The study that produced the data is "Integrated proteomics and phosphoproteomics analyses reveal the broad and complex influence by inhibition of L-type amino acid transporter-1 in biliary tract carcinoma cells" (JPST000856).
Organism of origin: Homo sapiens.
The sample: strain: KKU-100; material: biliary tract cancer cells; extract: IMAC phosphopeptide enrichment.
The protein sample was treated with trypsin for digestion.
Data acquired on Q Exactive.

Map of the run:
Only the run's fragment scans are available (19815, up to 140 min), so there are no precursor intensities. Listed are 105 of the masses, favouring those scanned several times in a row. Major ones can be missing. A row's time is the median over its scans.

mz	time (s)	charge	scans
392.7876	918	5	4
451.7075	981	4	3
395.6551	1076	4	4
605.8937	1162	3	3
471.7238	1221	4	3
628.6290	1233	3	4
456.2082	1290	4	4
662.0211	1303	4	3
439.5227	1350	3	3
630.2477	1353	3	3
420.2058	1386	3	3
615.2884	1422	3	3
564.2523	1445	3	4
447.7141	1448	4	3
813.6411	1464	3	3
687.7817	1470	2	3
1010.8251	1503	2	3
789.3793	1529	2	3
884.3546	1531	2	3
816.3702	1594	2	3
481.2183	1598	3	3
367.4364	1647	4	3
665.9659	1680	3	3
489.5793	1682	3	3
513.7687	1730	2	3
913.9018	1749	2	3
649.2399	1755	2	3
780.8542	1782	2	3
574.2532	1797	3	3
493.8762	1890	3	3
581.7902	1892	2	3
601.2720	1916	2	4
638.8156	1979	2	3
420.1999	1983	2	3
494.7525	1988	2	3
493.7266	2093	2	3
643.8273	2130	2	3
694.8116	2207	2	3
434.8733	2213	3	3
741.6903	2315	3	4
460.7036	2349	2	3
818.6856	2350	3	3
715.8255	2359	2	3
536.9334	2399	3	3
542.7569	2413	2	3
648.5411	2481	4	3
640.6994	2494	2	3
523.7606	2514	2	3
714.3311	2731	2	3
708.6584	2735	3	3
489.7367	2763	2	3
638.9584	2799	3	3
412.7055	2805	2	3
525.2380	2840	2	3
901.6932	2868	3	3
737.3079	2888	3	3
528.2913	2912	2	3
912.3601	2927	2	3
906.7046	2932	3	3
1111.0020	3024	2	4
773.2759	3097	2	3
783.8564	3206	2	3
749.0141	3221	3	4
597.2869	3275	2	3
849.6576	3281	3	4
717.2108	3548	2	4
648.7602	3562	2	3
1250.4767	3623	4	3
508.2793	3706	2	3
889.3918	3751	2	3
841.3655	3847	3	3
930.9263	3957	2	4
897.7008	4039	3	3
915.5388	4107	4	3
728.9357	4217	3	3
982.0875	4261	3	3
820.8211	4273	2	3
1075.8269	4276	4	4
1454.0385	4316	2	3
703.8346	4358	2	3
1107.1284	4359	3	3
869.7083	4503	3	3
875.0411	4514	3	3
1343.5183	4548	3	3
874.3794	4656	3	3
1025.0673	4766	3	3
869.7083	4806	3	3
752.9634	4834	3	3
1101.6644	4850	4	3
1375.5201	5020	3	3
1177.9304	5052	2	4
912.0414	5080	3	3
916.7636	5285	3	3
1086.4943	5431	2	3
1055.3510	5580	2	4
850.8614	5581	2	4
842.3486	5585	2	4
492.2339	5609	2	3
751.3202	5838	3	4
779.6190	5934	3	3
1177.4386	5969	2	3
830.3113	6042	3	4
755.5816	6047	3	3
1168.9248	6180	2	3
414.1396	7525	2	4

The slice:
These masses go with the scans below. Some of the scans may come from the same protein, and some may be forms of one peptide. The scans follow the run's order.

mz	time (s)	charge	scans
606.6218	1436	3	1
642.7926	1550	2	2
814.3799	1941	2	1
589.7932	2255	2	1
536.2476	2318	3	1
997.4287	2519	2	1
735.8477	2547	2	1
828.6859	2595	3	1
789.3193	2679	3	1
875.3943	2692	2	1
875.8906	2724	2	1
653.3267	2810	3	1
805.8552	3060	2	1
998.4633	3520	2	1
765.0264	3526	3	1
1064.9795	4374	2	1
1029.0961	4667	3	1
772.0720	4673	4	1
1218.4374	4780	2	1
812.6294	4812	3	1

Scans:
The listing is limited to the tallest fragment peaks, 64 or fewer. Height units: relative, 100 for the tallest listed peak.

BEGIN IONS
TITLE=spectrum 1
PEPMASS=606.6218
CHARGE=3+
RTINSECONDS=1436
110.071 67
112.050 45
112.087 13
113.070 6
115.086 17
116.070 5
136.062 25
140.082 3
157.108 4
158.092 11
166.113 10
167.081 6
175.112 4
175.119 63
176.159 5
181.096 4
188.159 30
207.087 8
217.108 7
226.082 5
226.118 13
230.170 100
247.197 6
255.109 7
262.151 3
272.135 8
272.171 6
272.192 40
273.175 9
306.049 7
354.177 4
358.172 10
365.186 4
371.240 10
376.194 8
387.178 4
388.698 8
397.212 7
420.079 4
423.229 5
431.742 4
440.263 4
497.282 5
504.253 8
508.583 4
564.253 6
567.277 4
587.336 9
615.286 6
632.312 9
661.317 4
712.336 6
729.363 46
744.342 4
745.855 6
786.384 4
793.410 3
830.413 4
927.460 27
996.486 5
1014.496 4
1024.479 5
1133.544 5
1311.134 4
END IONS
Explained peaks: -
Putative peptide: unknown

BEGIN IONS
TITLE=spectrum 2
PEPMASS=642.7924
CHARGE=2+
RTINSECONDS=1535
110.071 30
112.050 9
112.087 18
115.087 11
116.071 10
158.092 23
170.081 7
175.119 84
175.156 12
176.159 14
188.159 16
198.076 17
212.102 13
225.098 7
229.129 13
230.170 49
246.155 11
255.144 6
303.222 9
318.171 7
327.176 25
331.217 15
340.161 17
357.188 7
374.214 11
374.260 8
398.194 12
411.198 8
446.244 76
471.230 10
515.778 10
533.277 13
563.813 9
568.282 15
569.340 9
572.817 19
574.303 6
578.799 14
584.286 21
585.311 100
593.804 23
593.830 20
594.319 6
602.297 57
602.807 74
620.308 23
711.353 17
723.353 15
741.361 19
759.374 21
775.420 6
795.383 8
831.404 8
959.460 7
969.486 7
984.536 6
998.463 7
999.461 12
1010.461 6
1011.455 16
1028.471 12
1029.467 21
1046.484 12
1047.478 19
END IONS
Explained peaks: 175.119 -> y1+ +R, 246.155 -> y2+ +A, 374.214 -> y3+ +Q, 585.311 -> y5+ +PN, 331.217 -> b1+ +(tmt)-T, 446.244 -> b2+ +D, 533.277 -> b3+ +S, 158.092 -> y1-NH3+, 229.129 -> y2-NH3+, 357.188 -> y3-NH3+, 471.230 -> y4-NH3+, 568.282 -> y5-NH3+, 741.361 -> y7-H3PO4+, 602.297 -> b4-H3PO4+, 303.222 -> a1+, 593.804 -> precursor-H3PO4++, 212.102 -> int. PN, 340.161 -> int. PNQ, 411.198 -> int. PNQA, 112.087 -> imm R-NH3, 230.170 -> tag ion
Putative peptide: (tmt)-TDSS(ph)PNQAR
Estimated confidence: very high
Other possibilities: none
Source protein: Polypyrimidine tract-binding protein 1 (PTBP1, P26599)

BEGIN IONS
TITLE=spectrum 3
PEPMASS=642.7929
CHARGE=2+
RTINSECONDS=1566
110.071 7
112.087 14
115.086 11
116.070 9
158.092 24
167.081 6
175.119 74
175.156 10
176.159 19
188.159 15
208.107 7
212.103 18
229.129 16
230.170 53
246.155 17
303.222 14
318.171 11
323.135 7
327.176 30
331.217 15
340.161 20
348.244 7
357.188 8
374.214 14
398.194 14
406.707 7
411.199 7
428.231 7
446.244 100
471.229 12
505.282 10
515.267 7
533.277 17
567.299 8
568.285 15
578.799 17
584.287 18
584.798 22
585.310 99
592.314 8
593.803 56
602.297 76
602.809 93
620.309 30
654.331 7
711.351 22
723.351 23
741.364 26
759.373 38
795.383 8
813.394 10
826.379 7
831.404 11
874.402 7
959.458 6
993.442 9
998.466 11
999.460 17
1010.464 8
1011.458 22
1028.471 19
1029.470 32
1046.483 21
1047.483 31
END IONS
Same precursor as scan 2. Recurring here: that scan's b1+, b2+, b3+, y1+, y2+, y3+ and y5+.
Explained peaks: 175.119 -> y1+ +R, 246.155 -> y2+ +A, 374.214 -> y3+ +Q, 585.310 -> y5+ +PN, 331.217 -> b1+ +(tmt)-T, 446.244 -> b2+ +D, 533.277 -> b3+ +S, 158.092 -> y1-NH3+, 229.129 -> y2-NH3+, 357.188 -> y3-NH3+, 471.229 -> y4-NH3+, 568.285 -> y5-NH3+, 654.331 -> y6-H3PO4+, 741.364 -> y7-H3PO4+, 428.231 -> b2-H2O+, 515.267 -> b3-H2O+, 602.297 -> b4-H3PO4+, 813.394 -> b6-H3PO4+, 303.222 -> a1+, 505.282 -> a3+, 593.803 -> precursor-H3PO4++, 212.103 -> int. PN, 340.161 -> int. PNQ, 411.199 -> int. PNQA, 112.087 -> imm R-NH3, 230.170 -> tag ion
Putative peptide: (tmt)-TDSS(ph)PNQAR
Estimated confidence: very high
Other possibilities: none
Source protein: Polypyrimidine tract-binding protein 1 (PTBP1, P26599)

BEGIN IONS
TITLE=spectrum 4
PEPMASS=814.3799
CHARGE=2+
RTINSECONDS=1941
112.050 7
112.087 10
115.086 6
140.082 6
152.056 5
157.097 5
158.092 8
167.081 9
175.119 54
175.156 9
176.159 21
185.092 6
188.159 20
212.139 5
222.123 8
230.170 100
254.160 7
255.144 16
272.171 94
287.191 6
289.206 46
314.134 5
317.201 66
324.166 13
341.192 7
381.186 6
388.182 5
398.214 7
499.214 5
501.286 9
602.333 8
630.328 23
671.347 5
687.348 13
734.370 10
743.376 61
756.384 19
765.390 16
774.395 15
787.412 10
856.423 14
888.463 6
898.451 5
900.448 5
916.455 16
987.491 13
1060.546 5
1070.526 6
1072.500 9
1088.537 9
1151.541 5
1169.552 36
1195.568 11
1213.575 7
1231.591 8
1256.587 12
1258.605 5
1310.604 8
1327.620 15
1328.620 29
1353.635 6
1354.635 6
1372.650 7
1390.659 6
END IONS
Explained peaks: 175.119 -> y1+ +R, 272.171 -> y2+ +P, 317.201 -> b1+ +(tmt)-S, 501.286 -> b3+ +PS, 630.328 -> b4+ +E, 687.348 -> b5+ +G, 916.455 -> b7+ +QT, 987.491 -> b8+ +A, 1088.537 -> b9+ +T, 158.092 -> y1-NH3+, 254.160 -> y2-H2O+, 255.144 -> y2-NH3+, 341.192 -> y3-H3PO4+, 900.448 -> y9-H3PO4+, 1213.575 -> y12-H3PO4+, 898.451 -> b7-H2O+, 1070.526 -> b9-H2O+, 1258.605 -> b11-H3PO4+, 289.206 -> a1+, 602.333 -> a4+, 888.463 -> a7+, 1060.546 -> a9+, 765.390 -> precursor-H3PO4++, 157.097 -> int. PS-CO, 167.081 -> int. PS-H2O, 185.092 -> int. PS, 314.134 -> int. PSE, 499.214 -> int. PSEGQ, 112.087 -> imm R-NH3, 230.170 -> tag ion
Putative peptide: (tmt)-SPSEGQTATTS(ph)PR
Estimated confidence: very high
Other possibilities: none
Source protein: Adenomatous polyposis coli protein (APC, P25054)

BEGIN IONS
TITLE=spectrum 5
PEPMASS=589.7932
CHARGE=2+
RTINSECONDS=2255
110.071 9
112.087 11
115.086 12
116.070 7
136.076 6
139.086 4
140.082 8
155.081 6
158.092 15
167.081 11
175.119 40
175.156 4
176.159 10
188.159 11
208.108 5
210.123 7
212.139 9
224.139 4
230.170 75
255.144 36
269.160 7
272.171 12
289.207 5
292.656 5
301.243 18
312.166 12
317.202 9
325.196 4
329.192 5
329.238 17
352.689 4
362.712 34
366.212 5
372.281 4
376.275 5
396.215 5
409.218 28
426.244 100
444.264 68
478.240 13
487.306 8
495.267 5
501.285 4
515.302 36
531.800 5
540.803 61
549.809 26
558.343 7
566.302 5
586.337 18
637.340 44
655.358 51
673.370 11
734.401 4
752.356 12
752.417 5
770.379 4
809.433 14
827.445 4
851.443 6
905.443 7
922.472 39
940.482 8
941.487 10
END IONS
Explained peaks: 175.119 -> y1+ +R, 272.171 -> y2+ +P, 329.192 -> y3+ +G, 426.244 -> y4+ +P, 329.238 -> b1+ +(tmt)-V, 444.264 -> b2+ +D, 515.302 -> b3+ +A, 586.337 -> b4+ +A, 158.092 -> y1-NH3+, 255.144 -> y2-NH3+, 312.166 -> y3-NH3+, 409.218 -> y4-NH3+, 495.267 -> y5-H3PO4+, 566.302 -> y6-H3PO4+, 637.340 -> y7-H3PO4+, 655.358 -> b5-H3PO4+, 752.417 -> b6-H3PO4+, 809.433 -> b7-H3PO4+, 301.243 -> a1+, 487.306 -> a3+, 558.343 -> a4+, 540.803 -> precursor-H3PO4++, 155.081 -> int. PG, 112.087 -> imm R-NH3, 230.170 -> tag ion
Putative peptide: (tmt)-VDAAS(ph)PGPR
Estimated confidence: very high
Other possibilities: none
Source protein: Bridge-like lipid transfer protein family member 1 (BLTP1, Q2LD37)

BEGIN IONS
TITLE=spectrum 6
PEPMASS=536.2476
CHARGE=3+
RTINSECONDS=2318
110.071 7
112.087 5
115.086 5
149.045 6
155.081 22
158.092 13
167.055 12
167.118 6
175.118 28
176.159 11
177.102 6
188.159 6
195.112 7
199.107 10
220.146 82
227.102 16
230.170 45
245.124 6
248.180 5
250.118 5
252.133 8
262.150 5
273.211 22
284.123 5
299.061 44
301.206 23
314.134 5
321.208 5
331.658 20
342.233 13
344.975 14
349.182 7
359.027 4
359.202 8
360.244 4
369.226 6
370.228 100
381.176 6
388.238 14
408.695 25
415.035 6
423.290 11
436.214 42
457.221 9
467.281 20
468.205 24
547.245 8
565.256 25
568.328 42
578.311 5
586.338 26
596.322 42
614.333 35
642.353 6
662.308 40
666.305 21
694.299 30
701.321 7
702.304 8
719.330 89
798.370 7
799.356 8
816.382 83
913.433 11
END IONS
Explained peaks: 175.118 -> y1+ +R, 262.150 -> y2+ +S, 349.182 -> y3+ +S, 436.214 -> y4+ +S, 662.308 -> y6+ +PE, 331.658 -> y6++, 719.330 -> y7+ +G, 816.382 -> y8+ +P, 408.695 -> y8++, 913.433 -> y9+ +P, 457.221 -> y9++, 301.206 -> b1+ +(tmt)-A, 468.205 -> b2+ +S(ph), 565.256 -> b3+ +P, 694.299 -> b4+ +E, 158.092 -> y1-NH3+, 245.124 -> y2-NH3+, 701.321 -> y7-H2O+, 702.304 -> y7-NH3+, 798.370 -> y8-H2O+, 799.356 -> y8-NH3+, 370.228 -> b2-H3PO4+, 467.281 -> b3-H3PO4+, 547.245 -> b3-H2O+, 596.322 -> b4-H3PO4+, 273.211 -> a1+, 666.305 -> a4+, 155.081 -> int. PG, 167.118 -> int. PP-CO, 195.112 -> int. PP, 199.107 -> int. PE-CO, 227.102 -> int. PE, 252.133 -> int. PPG, 284.123 -> int. GPE, 314.134 -> int. PES, 381.176 -> int. EPPG, 112.087 -> imm R-NH3, 230.170 -> tag ion
Putative peptide: (tmt)-AS(ph)PEPPGPESSSR
Estimated confidence: very high
Other possibilities: none
Source protein: 182 kDa tankyrase-1-binding protein (TNKS1BP1, Q9C0C2)

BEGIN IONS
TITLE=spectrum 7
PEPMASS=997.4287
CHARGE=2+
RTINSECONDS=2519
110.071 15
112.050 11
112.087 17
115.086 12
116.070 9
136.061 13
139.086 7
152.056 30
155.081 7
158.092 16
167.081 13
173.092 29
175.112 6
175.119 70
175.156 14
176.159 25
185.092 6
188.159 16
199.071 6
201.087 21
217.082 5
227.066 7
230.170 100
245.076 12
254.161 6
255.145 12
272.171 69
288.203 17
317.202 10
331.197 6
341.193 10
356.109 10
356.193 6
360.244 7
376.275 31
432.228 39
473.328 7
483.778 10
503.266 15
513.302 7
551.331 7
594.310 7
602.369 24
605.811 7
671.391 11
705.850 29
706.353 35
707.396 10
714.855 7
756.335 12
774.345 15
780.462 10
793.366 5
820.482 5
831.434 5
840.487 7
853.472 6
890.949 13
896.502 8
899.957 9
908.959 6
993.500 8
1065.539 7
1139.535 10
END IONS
Explained peaks: 376.275 -> y1+ +K(tmt), 602.369 -> y3+ +PE, 317.202 -> b1+ +(tmt)-S, 432.228 -> b2+ +D, 503.266 -> b3+ +A, 671.391 -> y4-H3PO4+, 896.502 -> y7-H3PO4+, 774.345 -> b6-H3PO4+, 230.170 -> tag ion
Putative peptide: (tmt)-SDASS(ph)DQGPAS(ph)PEK(tmt)
Estimated confidence: low
Other possibilities: (tmt)-SDAS(ph)SDQGPAS(ph)PEK(tmt) - low
The fragments leave the site open.
Source protein: Bridge-like lipid transfer protein family member 3A (BLTP3A, Q6BDS2)

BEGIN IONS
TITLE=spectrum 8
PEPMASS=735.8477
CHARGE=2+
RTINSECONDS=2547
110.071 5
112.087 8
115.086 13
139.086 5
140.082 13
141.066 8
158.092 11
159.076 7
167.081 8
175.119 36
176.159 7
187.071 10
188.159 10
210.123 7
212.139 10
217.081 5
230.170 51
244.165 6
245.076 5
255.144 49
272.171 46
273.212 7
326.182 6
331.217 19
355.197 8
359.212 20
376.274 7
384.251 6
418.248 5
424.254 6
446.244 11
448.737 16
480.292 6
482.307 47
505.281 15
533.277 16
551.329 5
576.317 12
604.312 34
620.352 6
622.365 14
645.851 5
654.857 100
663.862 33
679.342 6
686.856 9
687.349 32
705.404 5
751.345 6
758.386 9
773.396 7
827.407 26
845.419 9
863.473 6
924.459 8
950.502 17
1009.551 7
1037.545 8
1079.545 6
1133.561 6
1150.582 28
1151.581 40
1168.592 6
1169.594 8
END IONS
Explained peaks: 175.119 -> y1+ +R, 272.171 -> y2+ +P, 482.307 -> y4+ +PL, 359.212 -> b1+ +(tmt)-E, 446.244 -> b2+ +S, 533.277 -> b3+ +S, 604.312 -> b4+ +A, 751.345 -> b5+ +M(ox), 158.092 -> y1-NH3+, 255.144 -> y2-NH3+, 551.329 -> y5-H3PO4+, 622.365 -> y6-H3PO4+, 687.349 -> b5-CH4SO+, 758.386 -> b6-CH4SO+, 331.217 -> a1+, 418.248 -> a2+, 505.281 -> a3+, 576.317 -> a4+, 686.856 -> precursor-H3PO4++, 112.087 -> imm R-NH3, 230.170 -> tag ion
Putative peptide: (tmt)-ESSAM(ox)AS(ph)PLPR
Estimated confidence: very high
Other possibilities: none
Source protein: 182 kDa tankyrase-1-binding protein (TNKS1BP1, Q9C0C2)

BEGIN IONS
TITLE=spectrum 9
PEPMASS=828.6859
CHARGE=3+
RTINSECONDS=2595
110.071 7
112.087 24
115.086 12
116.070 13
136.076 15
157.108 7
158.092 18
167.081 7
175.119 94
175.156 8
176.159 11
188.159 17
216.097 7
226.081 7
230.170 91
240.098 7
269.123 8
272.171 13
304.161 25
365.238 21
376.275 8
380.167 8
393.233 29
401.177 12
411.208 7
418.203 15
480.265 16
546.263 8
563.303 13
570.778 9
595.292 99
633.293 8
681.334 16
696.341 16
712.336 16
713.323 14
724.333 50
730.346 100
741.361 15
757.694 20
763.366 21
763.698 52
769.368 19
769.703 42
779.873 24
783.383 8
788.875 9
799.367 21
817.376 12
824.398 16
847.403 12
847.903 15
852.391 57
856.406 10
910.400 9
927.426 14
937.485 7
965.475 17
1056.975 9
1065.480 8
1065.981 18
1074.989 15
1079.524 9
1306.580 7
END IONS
Explained peaks: 175.119 -> y1+ +R, 304.161 -> y2+ +E, 418.203 -> y3+ +N, 546.263 -> y4+ +Q, 633.293 -> y5+ +S, 730.346 -> y6+ +P, 393.233 -> b1+ +(tmt)-Y, 480.265 -> b2+ +S, 595.292 -> b3+ +D, 724.333 -> b4+ +E, 852.391 -> b5+ +Q, 965.475 -> b6+ +L, 1079.524 -> b7+ +N, 157.108 -> y1-H2O+, 158.092 -> y1-NH3+, 401.177 -> y3-NH3+, 712.336 -> y6-H2O+, 713.323 -> y6-NH3+, 799.367 -> y7-H3PO4+, 927.426 -> y8-H3PO4+, 570.778 -> y10-H3PO4++, 681.334 -> b10-H3PO4++, 365.238 -> a1+, 696.341 -> a4+, 824.398 -> a5+, 937.485 -> a6+, 216.097 -> int. SQ, 112.087 -> imm R-NH3, 136.076 -> imm Y, 230.170 -> tag ion
Putative peptide: (tmt)-YSDEQLNS(ph)GRQS(ph)PSQNER
Estimated confidence: very high
Other possibilities: none
Source protein: Adenomatous polyposis coli protein (APC, P25054)

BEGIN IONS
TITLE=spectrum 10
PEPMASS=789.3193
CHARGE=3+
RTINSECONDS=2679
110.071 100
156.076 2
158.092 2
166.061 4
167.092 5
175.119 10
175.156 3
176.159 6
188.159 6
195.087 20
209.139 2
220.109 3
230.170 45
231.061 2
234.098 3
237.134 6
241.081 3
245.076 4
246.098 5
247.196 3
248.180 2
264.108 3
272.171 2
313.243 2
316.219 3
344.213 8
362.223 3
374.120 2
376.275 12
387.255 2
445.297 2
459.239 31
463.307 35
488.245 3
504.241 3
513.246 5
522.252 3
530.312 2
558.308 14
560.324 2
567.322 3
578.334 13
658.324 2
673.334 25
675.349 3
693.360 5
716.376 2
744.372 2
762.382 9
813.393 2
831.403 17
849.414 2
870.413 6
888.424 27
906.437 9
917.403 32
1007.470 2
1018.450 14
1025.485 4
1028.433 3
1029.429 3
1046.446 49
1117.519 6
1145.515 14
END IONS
Explained peaks: 376.275 -> y1+ +K(tmt), 463.307 -> y2+ +S, 578.334 -> y3+ +D, 693.360 -> y4+ +D, 344.213 -> b1+ +(tmt)-N, 459.239 -> b2+ +D, 558.308 -> b3+ +V, 673.334 -> b4+ +D, 917.403 -> b6+ +DE, 1046.446 -> b7+ +E, 1145.515 -> b8+ +V, 445.297 -> y2-H2O+, 560.324 -> y3-H2O+, 675.349 -> y4-H2O+, 762.382 -> y5-H3PO4+, 1028.433 -> b7-H2O+, 316.219 -> a1+, 530.312 -> a3+, 1018.450 -> a7+, 1117.519 -> a8+, 167.092 -> int. HG-CO, 195.087 -> int. HG, 209.139 -> int. VH-CO, 231.061 -> int. DD, 237.134 -> int. VH, 245.076 -> int. DE, 374.120 -> int. DEE, 110.071 -> imm H, 230.170 -> tag ion, 1029.429 -> b7-H2O+ 13C
Putative peptide: (tmt)-NDVDDEEVHGS(ph)S(ph)DDSK(tmt)
Estimated confidence: very high
Other possibilities: none
Source protein: Centromere protein C (CENPC, Q03188)

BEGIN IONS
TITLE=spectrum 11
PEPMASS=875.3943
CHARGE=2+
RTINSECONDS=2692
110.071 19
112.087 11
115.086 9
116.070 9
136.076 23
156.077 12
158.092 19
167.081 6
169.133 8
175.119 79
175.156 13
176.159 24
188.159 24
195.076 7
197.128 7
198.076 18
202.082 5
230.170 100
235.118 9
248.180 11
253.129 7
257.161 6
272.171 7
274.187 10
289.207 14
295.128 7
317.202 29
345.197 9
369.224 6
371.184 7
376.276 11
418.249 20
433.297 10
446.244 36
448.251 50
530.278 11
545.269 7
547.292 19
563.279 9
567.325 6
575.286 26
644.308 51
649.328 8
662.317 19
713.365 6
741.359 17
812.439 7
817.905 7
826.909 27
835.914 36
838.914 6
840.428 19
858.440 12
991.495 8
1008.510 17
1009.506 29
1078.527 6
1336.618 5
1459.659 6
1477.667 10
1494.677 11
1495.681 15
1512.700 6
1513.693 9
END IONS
Explained peaks: 175.119 -> y1+ +R, 274.187 -> y2+ +V, 448.251 -> y4+ +SS, 649.328 -> y6+ +SN, 1008.510 -> y9+ +PVY, 317.202 -> b1+ +(tmt)-S, 446.244 -> b2+ +E, 575.286 -> b3+ +E, 158.092 -> y1-NH3+, 257.161 -> y2-NH3+, 545.269 -> y5-NH3+, 644.308 -> b4-H3PO4+, 741.359 -> b5-H3PO4+, 840.428 -> b6-H3PO4+, 289.207 -> a1+, 418.249 -> a2+, 547.292 -> a3+, 169.133 -> int. PV-CO, 197.128 -> int. PV, 202.082 -> int. SN, 112.087 -> imm R-NH3, 136.076 -> imm Y, 230.170 -> tag ion
Putative peptide: (tmt)-SEES(ph)PVYSNSSVR
Estimated confidence: high
Other possibilities: none
Source protein: Centromere protein C (CENPC, Q03188)

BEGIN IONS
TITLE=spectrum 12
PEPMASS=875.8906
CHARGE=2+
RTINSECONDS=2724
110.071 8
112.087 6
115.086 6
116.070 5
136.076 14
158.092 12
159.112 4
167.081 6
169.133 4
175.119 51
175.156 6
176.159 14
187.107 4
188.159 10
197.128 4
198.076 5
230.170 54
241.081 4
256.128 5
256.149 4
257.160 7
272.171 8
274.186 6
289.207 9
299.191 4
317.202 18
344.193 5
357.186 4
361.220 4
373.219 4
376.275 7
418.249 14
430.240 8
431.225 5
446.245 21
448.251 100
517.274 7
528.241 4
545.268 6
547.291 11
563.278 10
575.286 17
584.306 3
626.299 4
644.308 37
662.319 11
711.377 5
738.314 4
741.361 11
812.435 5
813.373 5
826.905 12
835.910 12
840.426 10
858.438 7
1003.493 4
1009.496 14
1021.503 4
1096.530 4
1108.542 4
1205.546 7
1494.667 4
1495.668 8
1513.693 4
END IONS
Compared with scan 11, the neutral mass is about 0.99 Da heavier. Recurring here: scan 11's b1+, b2+, b3+, y1+, y2+ and y4+.
Explained peaks: 175.119 -> y1+ +R, 274.186 -> y2+ +V, 361.220 -> y3+ +S, 448.251 -> y4+ +S, 563.278 -> y5+ +N(deam), 317.202 -> b1+ +(tmt)-S, 446.245 -> b2+ +E, 575.286 -> b3+ +E, 662.319 -> b4+ +S, 858.438 -> b6+ +PV, 1021.503 -> b7+ +Y, 158.092 -> y1-NH3+, 257.160 -> y2-NH3+, 344.193 -> y3-NH3+, 430.240 -> y4-H2O+, 431.225 -> y4-NH3+, 545.268 -> y5-H2O+, 644.308 -> b4-H2O+, 741.361 -> b5-H2O+, 840.426 -> b6-H2O+, 1003.493 -> b7-H2O+, 1205.546 -> b9-H3PO4+, 289.207 -> a1+, 418.249 -> a2+, 547.291 -> a3+, 826.905 -> precursor-H3PO4++, 159.112 -> int. SV-CO, 169.133 -> int. PV-CO, 187.107 -> int. SV, 197.128 -> int. PV, 112.087 -> imm R-NH3, 136.076 -> imm Y, 230.170 -> tag ion
Putative peptide: (tmt)-SEESPVYS(ph)N(deam)SSVR
Estimated confidence: high
Other possibilities: none
Source protein: Centromere protein C (CENPC, Q03188)

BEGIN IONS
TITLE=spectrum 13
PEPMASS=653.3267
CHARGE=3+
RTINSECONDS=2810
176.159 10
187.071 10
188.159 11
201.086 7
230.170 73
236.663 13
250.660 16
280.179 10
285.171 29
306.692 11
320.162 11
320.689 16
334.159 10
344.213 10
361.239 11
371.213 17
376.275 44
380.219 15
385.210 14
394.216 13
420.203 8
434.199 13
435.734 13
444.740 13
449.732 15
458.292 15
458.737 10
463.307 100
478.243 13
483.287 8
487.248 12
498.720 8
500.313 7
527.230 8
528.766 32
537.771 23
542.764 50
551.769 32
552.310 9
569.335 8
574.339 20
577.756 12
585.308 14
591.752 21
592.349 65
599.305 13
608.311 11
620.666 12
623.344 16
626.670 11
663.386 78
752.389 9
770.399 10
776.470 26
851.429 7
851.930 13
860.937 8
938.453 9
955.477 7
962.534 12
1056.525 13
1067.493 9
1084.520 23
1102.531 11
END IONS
Explained peaks: 376.275 -> y1+ +K(tmt), 463.307 -> y2+ +S, 592.349 -> y3+ +E, 663.386 -> y4+ +A, 776.470 -> y5+ +L, 962.534 -> y7+ +GE, 344.213 -> b1+ +(tmt)-N, 500.313 -> b2+ +R, 250.660 -> b2++, 334.159 -> b3++ +S(ph), 434.199 -> b5++ +AE, 498.720 -> b6++ +E, 527.230 -> b7++ +G, 591.752 -> b8++ +E, 574.339 -> y3-H2O+, 483.287 -> b2-NH3+, 569.335 -> b3-H3PO4+, 285.171 -> b3-H3PO4++, 320.689 -> b4-H3PO4++, 385.210 -> b5-H3PO4++, 449.732 -> b6-H3PO4++, 955.477 -> b7-H3PO4+, 478.243 -> b7-H3PO4++, 1084.520 -> b8-H3PO4+, 542.764 -> b8-H3PO4++, 599.305 -> b9-H3PO4++, 620.666 -> precursor-H3PO4+++, 187.071 -> int. EG, 201.086 -> int. AE, 230.170 -> tag ion
Putative peptide: (tmt)-NRS(ph)AEEGELAESK(tmt)
Estimated confidence: very high
Other possibilities: none
Source protein: 182 kDa tankyrase-1-binding protein (TNKS1BP1, Q9C0C2)

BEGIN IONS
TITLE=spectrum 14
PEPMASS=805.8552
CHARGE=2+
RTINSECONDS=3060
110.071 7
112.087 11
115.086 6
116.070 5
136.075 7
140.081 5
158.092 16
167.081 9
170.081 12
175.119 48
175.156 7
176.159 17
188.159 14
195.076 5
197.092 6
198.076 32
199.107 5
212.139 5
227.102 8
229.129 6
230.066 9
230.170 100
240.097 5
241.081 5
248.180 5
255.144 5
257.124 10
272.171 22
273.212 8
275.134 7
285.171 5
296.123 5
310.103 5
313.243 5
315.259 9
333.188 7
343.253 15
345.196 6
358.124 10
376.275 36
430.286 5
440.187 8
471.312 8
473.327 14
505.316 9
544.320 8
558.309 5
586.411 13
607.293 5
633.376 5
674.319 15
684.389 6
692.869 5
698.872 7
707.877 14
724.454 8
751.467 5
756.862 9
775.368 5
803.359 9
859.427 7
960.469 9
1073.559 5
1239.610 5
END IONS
Explained peaks: 175.119 -> y1+ +R, 333.188 -> y3+ +SA, 343.253 -> b1+ +(tmt)-L, 471.312 -> b2+ +Q, 158.092 -> y1-NH3+, 229.129 -> y2-NH3+, 684.389 -> b5-H3PO4+, 315.259 -> a1+, 756.862 -> precursor-H3PO4++, 112.087 -> imm R-NH3, 230.170 -> tag ion
Putative peptide: (tmt)-LQGS(ph)SLS(ph)SESAR
Estimated confidence: very low
Other possibilities: (tmt)-LQGSS(ph)LS(ph)SESAR - very low; (tmt)-LQGS(ph)SLSS(ph)ESAR - very low; (tmt)-LQGSS(ph)LSS(ph)ESAR - very low
The fragments leave the site open.
Source protein: Adenomatous polyposis coli protein (APC, P25054), if the peptide is right

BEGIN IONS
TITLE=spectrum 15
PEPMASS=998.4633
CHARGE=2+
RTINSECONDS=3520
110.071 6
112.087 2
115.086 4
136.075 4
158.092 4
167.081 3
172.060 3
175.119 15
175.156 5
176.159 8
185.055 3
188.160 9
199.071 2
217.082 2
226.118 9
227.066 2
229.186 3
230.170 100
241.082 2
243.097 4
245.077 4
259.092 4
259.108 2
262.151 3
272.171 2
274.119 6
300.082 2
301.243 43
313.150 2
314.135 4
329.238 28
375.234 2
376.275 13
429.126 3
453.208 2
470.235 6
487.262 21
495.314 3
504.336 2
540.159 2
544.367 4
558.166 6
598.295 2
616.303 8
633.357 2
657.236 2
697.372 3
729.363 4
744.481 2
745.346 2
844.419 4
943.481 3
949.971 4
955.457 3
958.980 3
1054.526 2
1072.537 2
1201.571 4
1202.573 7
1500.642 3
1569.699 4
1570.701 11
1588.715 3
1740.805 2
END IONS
Explained peaks: 175.119 -> y1+ +R, 262.151 -> y2+ +S, 487.262 -> y4+ +PQ, 616.303 -> y5+ +E, 745.346 -> y6+ +E, 844.419 -> y7+ +V, 943.481 -> y8+ +V, 1201.571 -> y10+ +EE, 329.238 -> b1+ +(tmt)-V, 158.092 -> y1-NH3+, 470.235 -> y4-NH3+, 598.295 -> y5-H2O+, 1569.699 -> y14-H3PO4+, 495.314 -> b3-H3PO4+, 697.372 -> b5-H3PO4+, 955.457 -> b7-H3PO4+, 1054.526 -> b8-H3PO4+, 301.243 -> a1+, 313.150 -> int. PQS, 112.087 -> imm R-NH3, 230.170 -> tag ion
Putative peptide: (tmt)-VPS(ph)SDEEVVEEPQSR
Estimated confidence: moderate
Other possibilities: (tmt)-VPSS(ph)DEEVVEEPQSR - very low
The fragments leave the site open.
Source protein: 182 kDa tankyrase-1-binding protein (TNKS1BP1, Q9C0C2)

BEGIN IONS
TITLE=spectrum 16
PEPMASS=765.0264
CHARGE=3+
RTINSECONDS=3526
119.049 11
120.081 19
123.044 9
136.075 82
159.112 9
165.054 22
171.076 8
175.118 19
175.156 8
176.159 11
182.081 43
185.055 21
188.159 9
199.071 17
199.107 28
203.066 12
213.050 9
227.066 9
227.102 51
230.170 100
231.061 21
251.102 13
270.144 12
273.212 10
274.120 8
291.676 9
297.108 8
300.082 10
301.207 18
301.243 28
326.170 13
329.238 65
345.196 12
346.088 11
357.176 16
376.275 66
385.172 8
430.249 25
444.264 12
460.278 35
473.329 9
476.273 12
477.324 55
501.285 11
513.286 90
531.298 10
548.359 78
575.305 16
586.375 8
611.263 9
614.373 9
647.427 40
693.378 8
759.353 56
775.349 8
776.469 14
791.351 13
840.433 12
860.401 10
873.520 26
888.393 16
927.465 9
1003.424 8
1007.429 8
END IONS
Explained peaks: 376.275 -> y1+ +K(tmt), 477.324 -> y2+ +T, 548.359 -> y3+ +A, 647.427 -> y4+ +V, 776.469 -> y5+ +E, 873.520 -> y6+ +P, 301.207 -> b1+ +(tmt)-A, 430.249 -> b2+ +E, 611.263 -> b3+ +T(ph), 513.286 -> b3-H3PO4+, 791.351 -> b5-H2O+, 840.433 -> b6-H3PO4+, 927.465 -> b7-H3PO4+, 1007.429 -> b7-H2O+, 273.212 -> a1+, 759.353 -> precursor-NH3+++, 326.170 -> int. PEV, 230.170 -> tag ion
Putative peptide: (tmt)-AET(ph)PTESVS(ph)EPEVATK(tmt)
Estimated confidence: low
Other possibilities: (tmt)-AET(ph)PTES(ph)VSEPEVATK(tmt) - very low
The fragments leave the site open.
Source protein: DNA ligase 1 (LIG1, P18858)

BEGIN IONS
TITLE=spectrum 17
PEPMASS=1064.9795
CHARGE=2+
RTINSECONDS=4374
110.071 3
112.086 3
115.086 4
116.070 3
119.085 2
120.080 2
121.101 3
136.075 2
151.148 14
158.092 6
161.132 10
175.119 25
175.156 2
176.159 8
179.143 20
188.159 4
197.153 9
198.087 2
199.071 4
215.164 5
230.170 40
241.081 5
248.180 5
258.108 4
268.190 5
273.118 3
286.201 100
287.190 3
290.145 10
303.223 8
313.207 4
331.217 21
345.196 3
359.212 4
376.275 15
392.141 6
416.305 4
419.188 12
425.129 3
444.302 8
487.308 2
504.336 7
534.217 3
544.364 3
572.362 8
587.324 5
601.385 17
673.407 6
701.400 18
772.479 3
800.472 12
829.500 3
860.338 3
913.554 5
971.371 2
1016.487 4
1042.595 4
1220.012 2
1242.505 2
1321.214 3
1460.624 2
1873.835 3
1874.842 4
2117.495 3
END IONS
Explained peaks: 175.119 -> y1+ +R, 290.145 -> y2+ +D, 419.188 -> y3+ +E, 534.217 -> y4+ +D, 331.217 -> b1+ +(tmt)-T, 444.302 -> b2+ +I, 572.362 -> b3+ +Q, 701.400 -> b4+ +E, 800.472 -> b5+ +V, 913.554 -> b6+ +L, 1042.595 -> b7+ +E, 158.092 -> y1-NH3+, 273.118 -> y2-NH3+, 860.338 -> y7-H3PO4+, 303.223 -> a1+, 416.305 -> a2+, 544.364 -> a3+, 673.407 -> a4+, 772.479 -> a5+, 112.086 -> imm R-NH3, 230.170 -> tag ion
Putative peptide: (tmt)-TIQEVLEEQS(ph)EDEDR
Estimated confidence: very high
Other possibilities: none
Source protein: DNA ligase 1 (LIG1, P18858)

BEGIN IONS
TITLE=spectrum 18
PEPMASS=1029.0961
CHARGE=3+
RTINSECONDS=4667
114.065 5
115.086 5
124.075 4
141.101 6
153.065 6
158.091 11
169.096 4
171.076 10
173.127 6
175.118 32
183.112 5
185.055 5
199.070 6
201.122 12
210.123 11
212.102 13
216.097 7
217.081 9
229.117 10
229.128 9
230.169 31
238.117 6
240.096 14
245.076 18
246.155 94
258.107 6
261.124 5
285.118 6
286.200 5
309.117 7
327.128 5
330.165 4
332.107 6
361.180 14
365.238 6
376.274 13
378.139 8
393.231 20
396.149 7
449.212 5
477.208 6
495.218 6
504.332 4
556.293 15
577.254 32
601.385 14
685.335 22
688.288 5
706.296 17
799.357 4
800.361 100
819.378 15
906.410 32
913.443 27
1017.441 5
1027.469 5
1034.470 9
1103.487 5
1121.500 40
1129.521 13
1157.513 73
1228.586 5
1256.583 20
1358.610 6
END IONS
Explained peaks: 175.118 -> y1+ +R, 246.155 -> y2+ +A, 361.180 -> y3+ +D, 577.254 -> y5+ +SE, 706.296 -> y6+ +E, 819.378 -> y7+ +L, 906.410 -> y8+ +S, 1034.470 -> y9+ +Q, 1121.500 -> y10+ +S, 393.231 -> b1+ +(tmt)-Y, 556.293 -> b2+ +Y, 685.335 -> b3+ +E, 800.361 -> b4+ +D, 913.443 -> b5+ +L, 1157.513 -> b7+ +DE, 1256.583 -> b8+ +V, 158.091 -> y1-NH3+, 229.128 -> y2-NH3+, 688.288 -> y6-H2O+, 1017.441 -> y9-NH3+, 1103.487 -> y10-H2O+, 365.238 -> a1+, 1129.521 -> a7+, 1228.586 -> a8+, 173.127 -> int. SL-CO, 183.112 -> int. SL-H2O, 199.070 -> int. ES-H2O, 201.122 -> int. SL, 216.097 -> int. SQ, 217.081 -> int. ES, 229.117 -> int. DL, 245.076 -> int. ED, 330.165 -> int. SLE, 332.107 -> int. SED, 230.169 -> tag ion
Putative peptide: (tmt)-YYEDLDEVSS(ph)TS(ph)SVSQSLESEDAR
Estimated confidence: very low
Other possibilities: (tmt)-YYEDLDEVSSTS(ph)S(ph)VSQSLESEDAR - very low; (tmt)-YYEDLDEVSST(ph)S(ph)SVSQSLESEDAR - very low; (tmt)-YYEDLDEVSS(ph)T(ph)SSVSQSLESEDAR - very low
The fragments leave the site open.
Source protein: Nuclear pore complex protein Nup214 (NUP214, P35658), if the peptide is right

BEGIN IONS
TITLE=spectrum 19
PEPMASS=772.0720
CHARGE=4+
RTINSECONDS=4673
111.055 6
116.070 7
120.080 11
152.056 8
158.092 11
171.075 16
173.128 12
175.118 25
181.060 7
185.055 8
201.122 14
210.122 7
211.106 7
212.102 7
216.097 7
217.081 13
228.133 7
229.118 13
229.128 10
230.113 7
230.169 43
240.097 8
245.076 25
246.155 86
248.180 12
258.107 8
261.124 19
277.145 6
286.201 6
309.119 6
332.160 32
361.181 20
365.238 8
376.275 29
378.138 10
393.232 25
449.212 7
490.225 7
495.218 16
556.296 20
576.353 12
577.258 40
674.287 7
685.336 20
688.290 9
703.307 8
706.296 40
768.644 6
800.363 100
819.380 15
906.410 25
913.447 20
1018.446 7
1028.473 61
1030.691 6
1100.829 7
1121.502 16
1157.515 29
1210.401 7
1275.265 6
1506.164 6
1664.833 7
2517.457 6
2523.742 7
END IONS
Explained peaks: 175.118 -> y1+ +R, 246.155 -> y2+ +A, 361.181 -> y3+ +D, 490.225 -> y4+ +E, 577.258 -> y5+ +S, 706.296 -> y6+ +E, 819.380 -> y7+ +L, 906.410 -> y8+ +S, 1121.502 -> y10+ +SQ, 393.232 -> b1+ +(tmt)-Y, 556.296 -> b2+ +Y, 685.336 -> b3+ +E, 800.363 -> b4+ +D, 913.447 -> b5+ +L, 1028.473 -> b6+ +D, 1157.515 -> b7+ +E, 158.092 -> y1-NH3+, 229.128 -> y2-NH3+, 688.290 -> y6-H2O+, 365.238 -> a1+, 173.128 -> int. SL-CO, 201.122 -> int. SL, 216.097 -> int. SQ, 217.081 -> int. ES, 229.118 -> int. DL, 245.076 -> int. ED, 230.169 -> tag ion
Putative peptide: (tmt)-YYEDLDEVS(ph)S(ph)TSSVSQSLESEDAR
Estimated confidence: very low
Other possibilities: (tmt)-YYEDLDEVS(ph)STSS(ph)VSQSLESEDAR - very low; (tmt)-YYEDLDEVSSTS(ph)S(ph)VSQSLESEDAR - very low; (tmt)-YYEDLDEVS(ph)STS(ph)SVSQSLESEDAR - very low
The fragments leave the site open.
Source protein: Nuclear pore complex protein Nup214 (NUP214, P35658), if the peptide is right

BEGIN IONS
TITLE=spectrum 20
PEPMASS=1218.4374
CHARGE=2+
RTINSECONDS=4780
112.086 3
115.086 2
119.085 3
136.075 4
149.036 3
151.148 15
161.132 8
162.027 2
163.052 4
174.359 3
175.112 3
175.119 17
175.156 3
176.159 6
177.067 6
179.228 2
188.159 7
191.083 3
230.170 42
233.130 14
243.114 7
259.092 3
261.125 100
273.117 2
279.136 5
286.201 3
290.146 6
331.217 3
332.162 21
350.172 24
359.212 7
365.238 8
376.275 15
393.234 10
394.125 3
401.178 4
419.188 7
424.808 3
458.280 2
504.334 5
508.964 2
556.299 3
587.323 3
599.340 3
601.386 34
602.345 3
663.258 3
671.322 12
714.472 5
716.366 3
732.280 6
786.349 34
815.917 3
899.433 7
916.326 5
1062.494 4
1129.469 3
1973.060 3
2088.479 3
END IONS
Explained peaks: 175.119 -> y1+ +R, 290.146 -> y2+ +D, 419.188 -> y3+ +E, 663.258 -> y5+ +ED, 393.234 -> b1+ +(tmt)-Y, 556.299 -> b2+ +Y, 671.322 -> b3+ +D, 786.349 -> b4+ +D, 899.433 -> b5+ +I, 1062.494 -> b6+ +Y, 273.117 -> y2-NH3+, 401.178 -> y3-H2O+, 732.280 -> y6-H3PO4+, 365.238 -> a1+, 394.125 -> int. YDD, 112.086 -> imm R-NH3, 136.075 -> imm Y, 230.170 -> tag ion
Putative peptide: (tmt)-YYDDIYFDS(ph)DS(ph)EDEDR
Estimated confidence: high
Other possibilities: none
Source protein: E2F-associated phosphoprotein (EAPP, Q56P03)

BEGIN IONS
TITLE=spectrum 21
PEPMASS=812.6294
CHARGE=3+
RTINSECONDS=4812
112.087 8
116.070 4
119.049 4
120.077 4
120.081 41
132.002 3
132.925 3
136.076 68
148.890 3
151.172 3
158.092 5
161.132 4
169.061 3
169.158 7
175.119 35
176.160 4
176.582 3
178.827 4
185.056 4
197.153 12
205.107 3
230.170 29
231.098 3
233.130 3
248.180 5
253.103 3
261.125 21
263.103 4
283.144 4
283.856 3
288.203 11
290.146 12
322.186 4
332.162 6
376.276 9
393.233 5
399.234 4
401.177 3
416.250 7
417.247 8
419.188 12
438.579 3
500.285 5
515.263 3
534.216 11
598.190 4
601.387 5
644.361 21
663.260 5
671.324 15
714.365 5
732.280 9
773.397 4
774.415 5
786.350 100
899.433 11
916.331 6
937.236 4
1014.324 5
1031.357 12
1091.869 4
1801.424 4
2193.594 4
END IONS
Same neutral mass as scan 20, in a different charge state. Recurring here: that scan's b1+, b3+, b4+, b5+, y1+, y2+, y3+ and y5+.
Explained peaks: 175.119 -> y1+ +R, 290.146 -> y2+ +D, 419.188 -> y3+ +E, 534.216 -> y4+ +D, 663.260 -> y5+ +E, 393.233 -> b1+ +(tmt)-Y, 671.324 -> b3+ +YD, 786.350 -> b4+ +D, 899.433 -> b5+ +I, 158.092 -> y1-NH3+, 401.177 -> y3-H2O+, 732.280 -> y6-H3PO4+, 263.103 -> int. FD, 112.087 -> imm R-NH3, 120.081 -> imm F, 136.076 -> imm Y, 230.170 -> tag ion
Putative peptide: (tmt)-YYDDIYFDS(ph)DS(ph)EDEDR
Estimated confidence: low
Other possibilities: (tmt)-YYDDIY(ph)FDSDS(ph)EDEDR - very low; (tmt)-YYDDIY(ph)FDS(ph)DSEDEDR - very low
The fragments leave the site open.
Source protein: E2F-associated phosphoprotein (EAPP, Q56P03)

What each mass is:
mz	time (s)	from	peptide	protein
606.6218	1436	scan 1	unknown	-
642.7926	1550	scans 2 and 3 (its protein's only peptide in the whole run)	(tmt)-TDSS(ph)PNQAR	PTBP1 (rests on one peptide)
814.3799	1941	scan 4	(tmt)-SPSEGQTATTS(ph)PR	APC
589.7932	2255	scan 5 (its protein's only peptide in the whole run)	(tmt)-VDAAS(ph)PGPR	BLTP1 (rests on one peptide)
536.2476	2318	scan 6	(tmt)-AS(ph)PEPPGPESSSR	TNKS1BP1
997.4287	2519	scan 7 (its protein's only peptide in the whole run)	(tmt)-SDASS(ph)DQGPAS(ph)PEK(tmt) (site uncertain)	BLTP3A (rests on one peptide)
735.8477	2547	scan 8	(tmt)-ESSAM(ox)AS(ph)PLPR	TNKS1BP1
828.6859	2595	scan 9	(tmt)-YSDEQLNS(ph)GRQS(ph)PSQNER	APC
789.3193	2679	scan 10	(tmt)-NDVDDEEVHGS(ph)S(ph)DDSK(tmt)	CENPC
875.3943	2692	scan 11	(tmt)-SEES(ph)PVYSNSSVR	CENPC
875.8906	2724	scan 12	(tmt)-SEESPVYS(ph)N(deam)SSVR	CENPC
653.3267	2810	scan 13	(tmt)-NRS(ph)AEEGELAESK(tmt)	TNKS1BP1
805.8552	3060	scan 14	(tmt)-LQGS(ph)SLS(ph)SESAR (only a guess)	APC, if the peptide is right
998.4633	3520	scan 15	(tmt)-VPS(ph)SDEEVVEEPQSR (site uncertain)	TNKS1BP1
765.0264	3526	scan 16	(tmt)-AET(ph)PTESVS(ph)EPEVATK(tmt) (site uncertain)	LIG1
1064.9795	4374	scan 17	(tmt)-TIQEVLEEQS(ph)EDEDR	LIG1
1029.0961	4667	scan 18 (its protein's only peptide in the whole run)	(tmt)-YYEDLDEVSS(ph)TS(ph)SVSQSLESEDAR (only a guess)	NUP214, if the peptide is right (rests on one peptide)
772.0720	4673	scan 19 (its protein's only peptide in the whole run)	(tmt)-YYEDLDEVS(ph)S(ph)TSSVSQSLESEDAR (only a guess)	NUP214, if the peptide is right (rests on one peptide)
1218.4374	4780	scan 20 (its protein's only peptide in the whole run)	(tmt)-YYDDIYFDS(ph)DS(ph)EDEDR	EAPP (rests on one peptide)
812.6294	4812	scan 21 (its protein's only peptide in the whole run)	(tmt)-YYDDIYFDS(ph)DS(ph)EDEDR (site uncertain)	EAPP (rests on one peptide)

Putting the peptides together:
- Scans 4 and 9: 2 peptides of Adenomatous polyposis coli protein (APC, P25054). These scans cover residues 1031-1048 and 2260-2272 of its 2843 residues. Scan 14 may belong here too.
- Scans 6, 8, 13 and 15: 4 peptides of 182 kDa tankyrase-1-binding protein (TNKS1BP1, Q9C0C2). These scans cover residues 8-18, 671-683, 1618-1632 and 1664-1676 of its 1729 residues.
- Scans 10, 11 and 12: 2 peptides of Centromere protein C (CENPC, Q03188). These scans cover residues 535-547 and 699-714 of its 943 residues.
- Scans 16 and 17: 2 peptides of DNA ligase 1 (LIG1, P18858). These scans cover residues 132-146 and 193-208 of its 919 residues.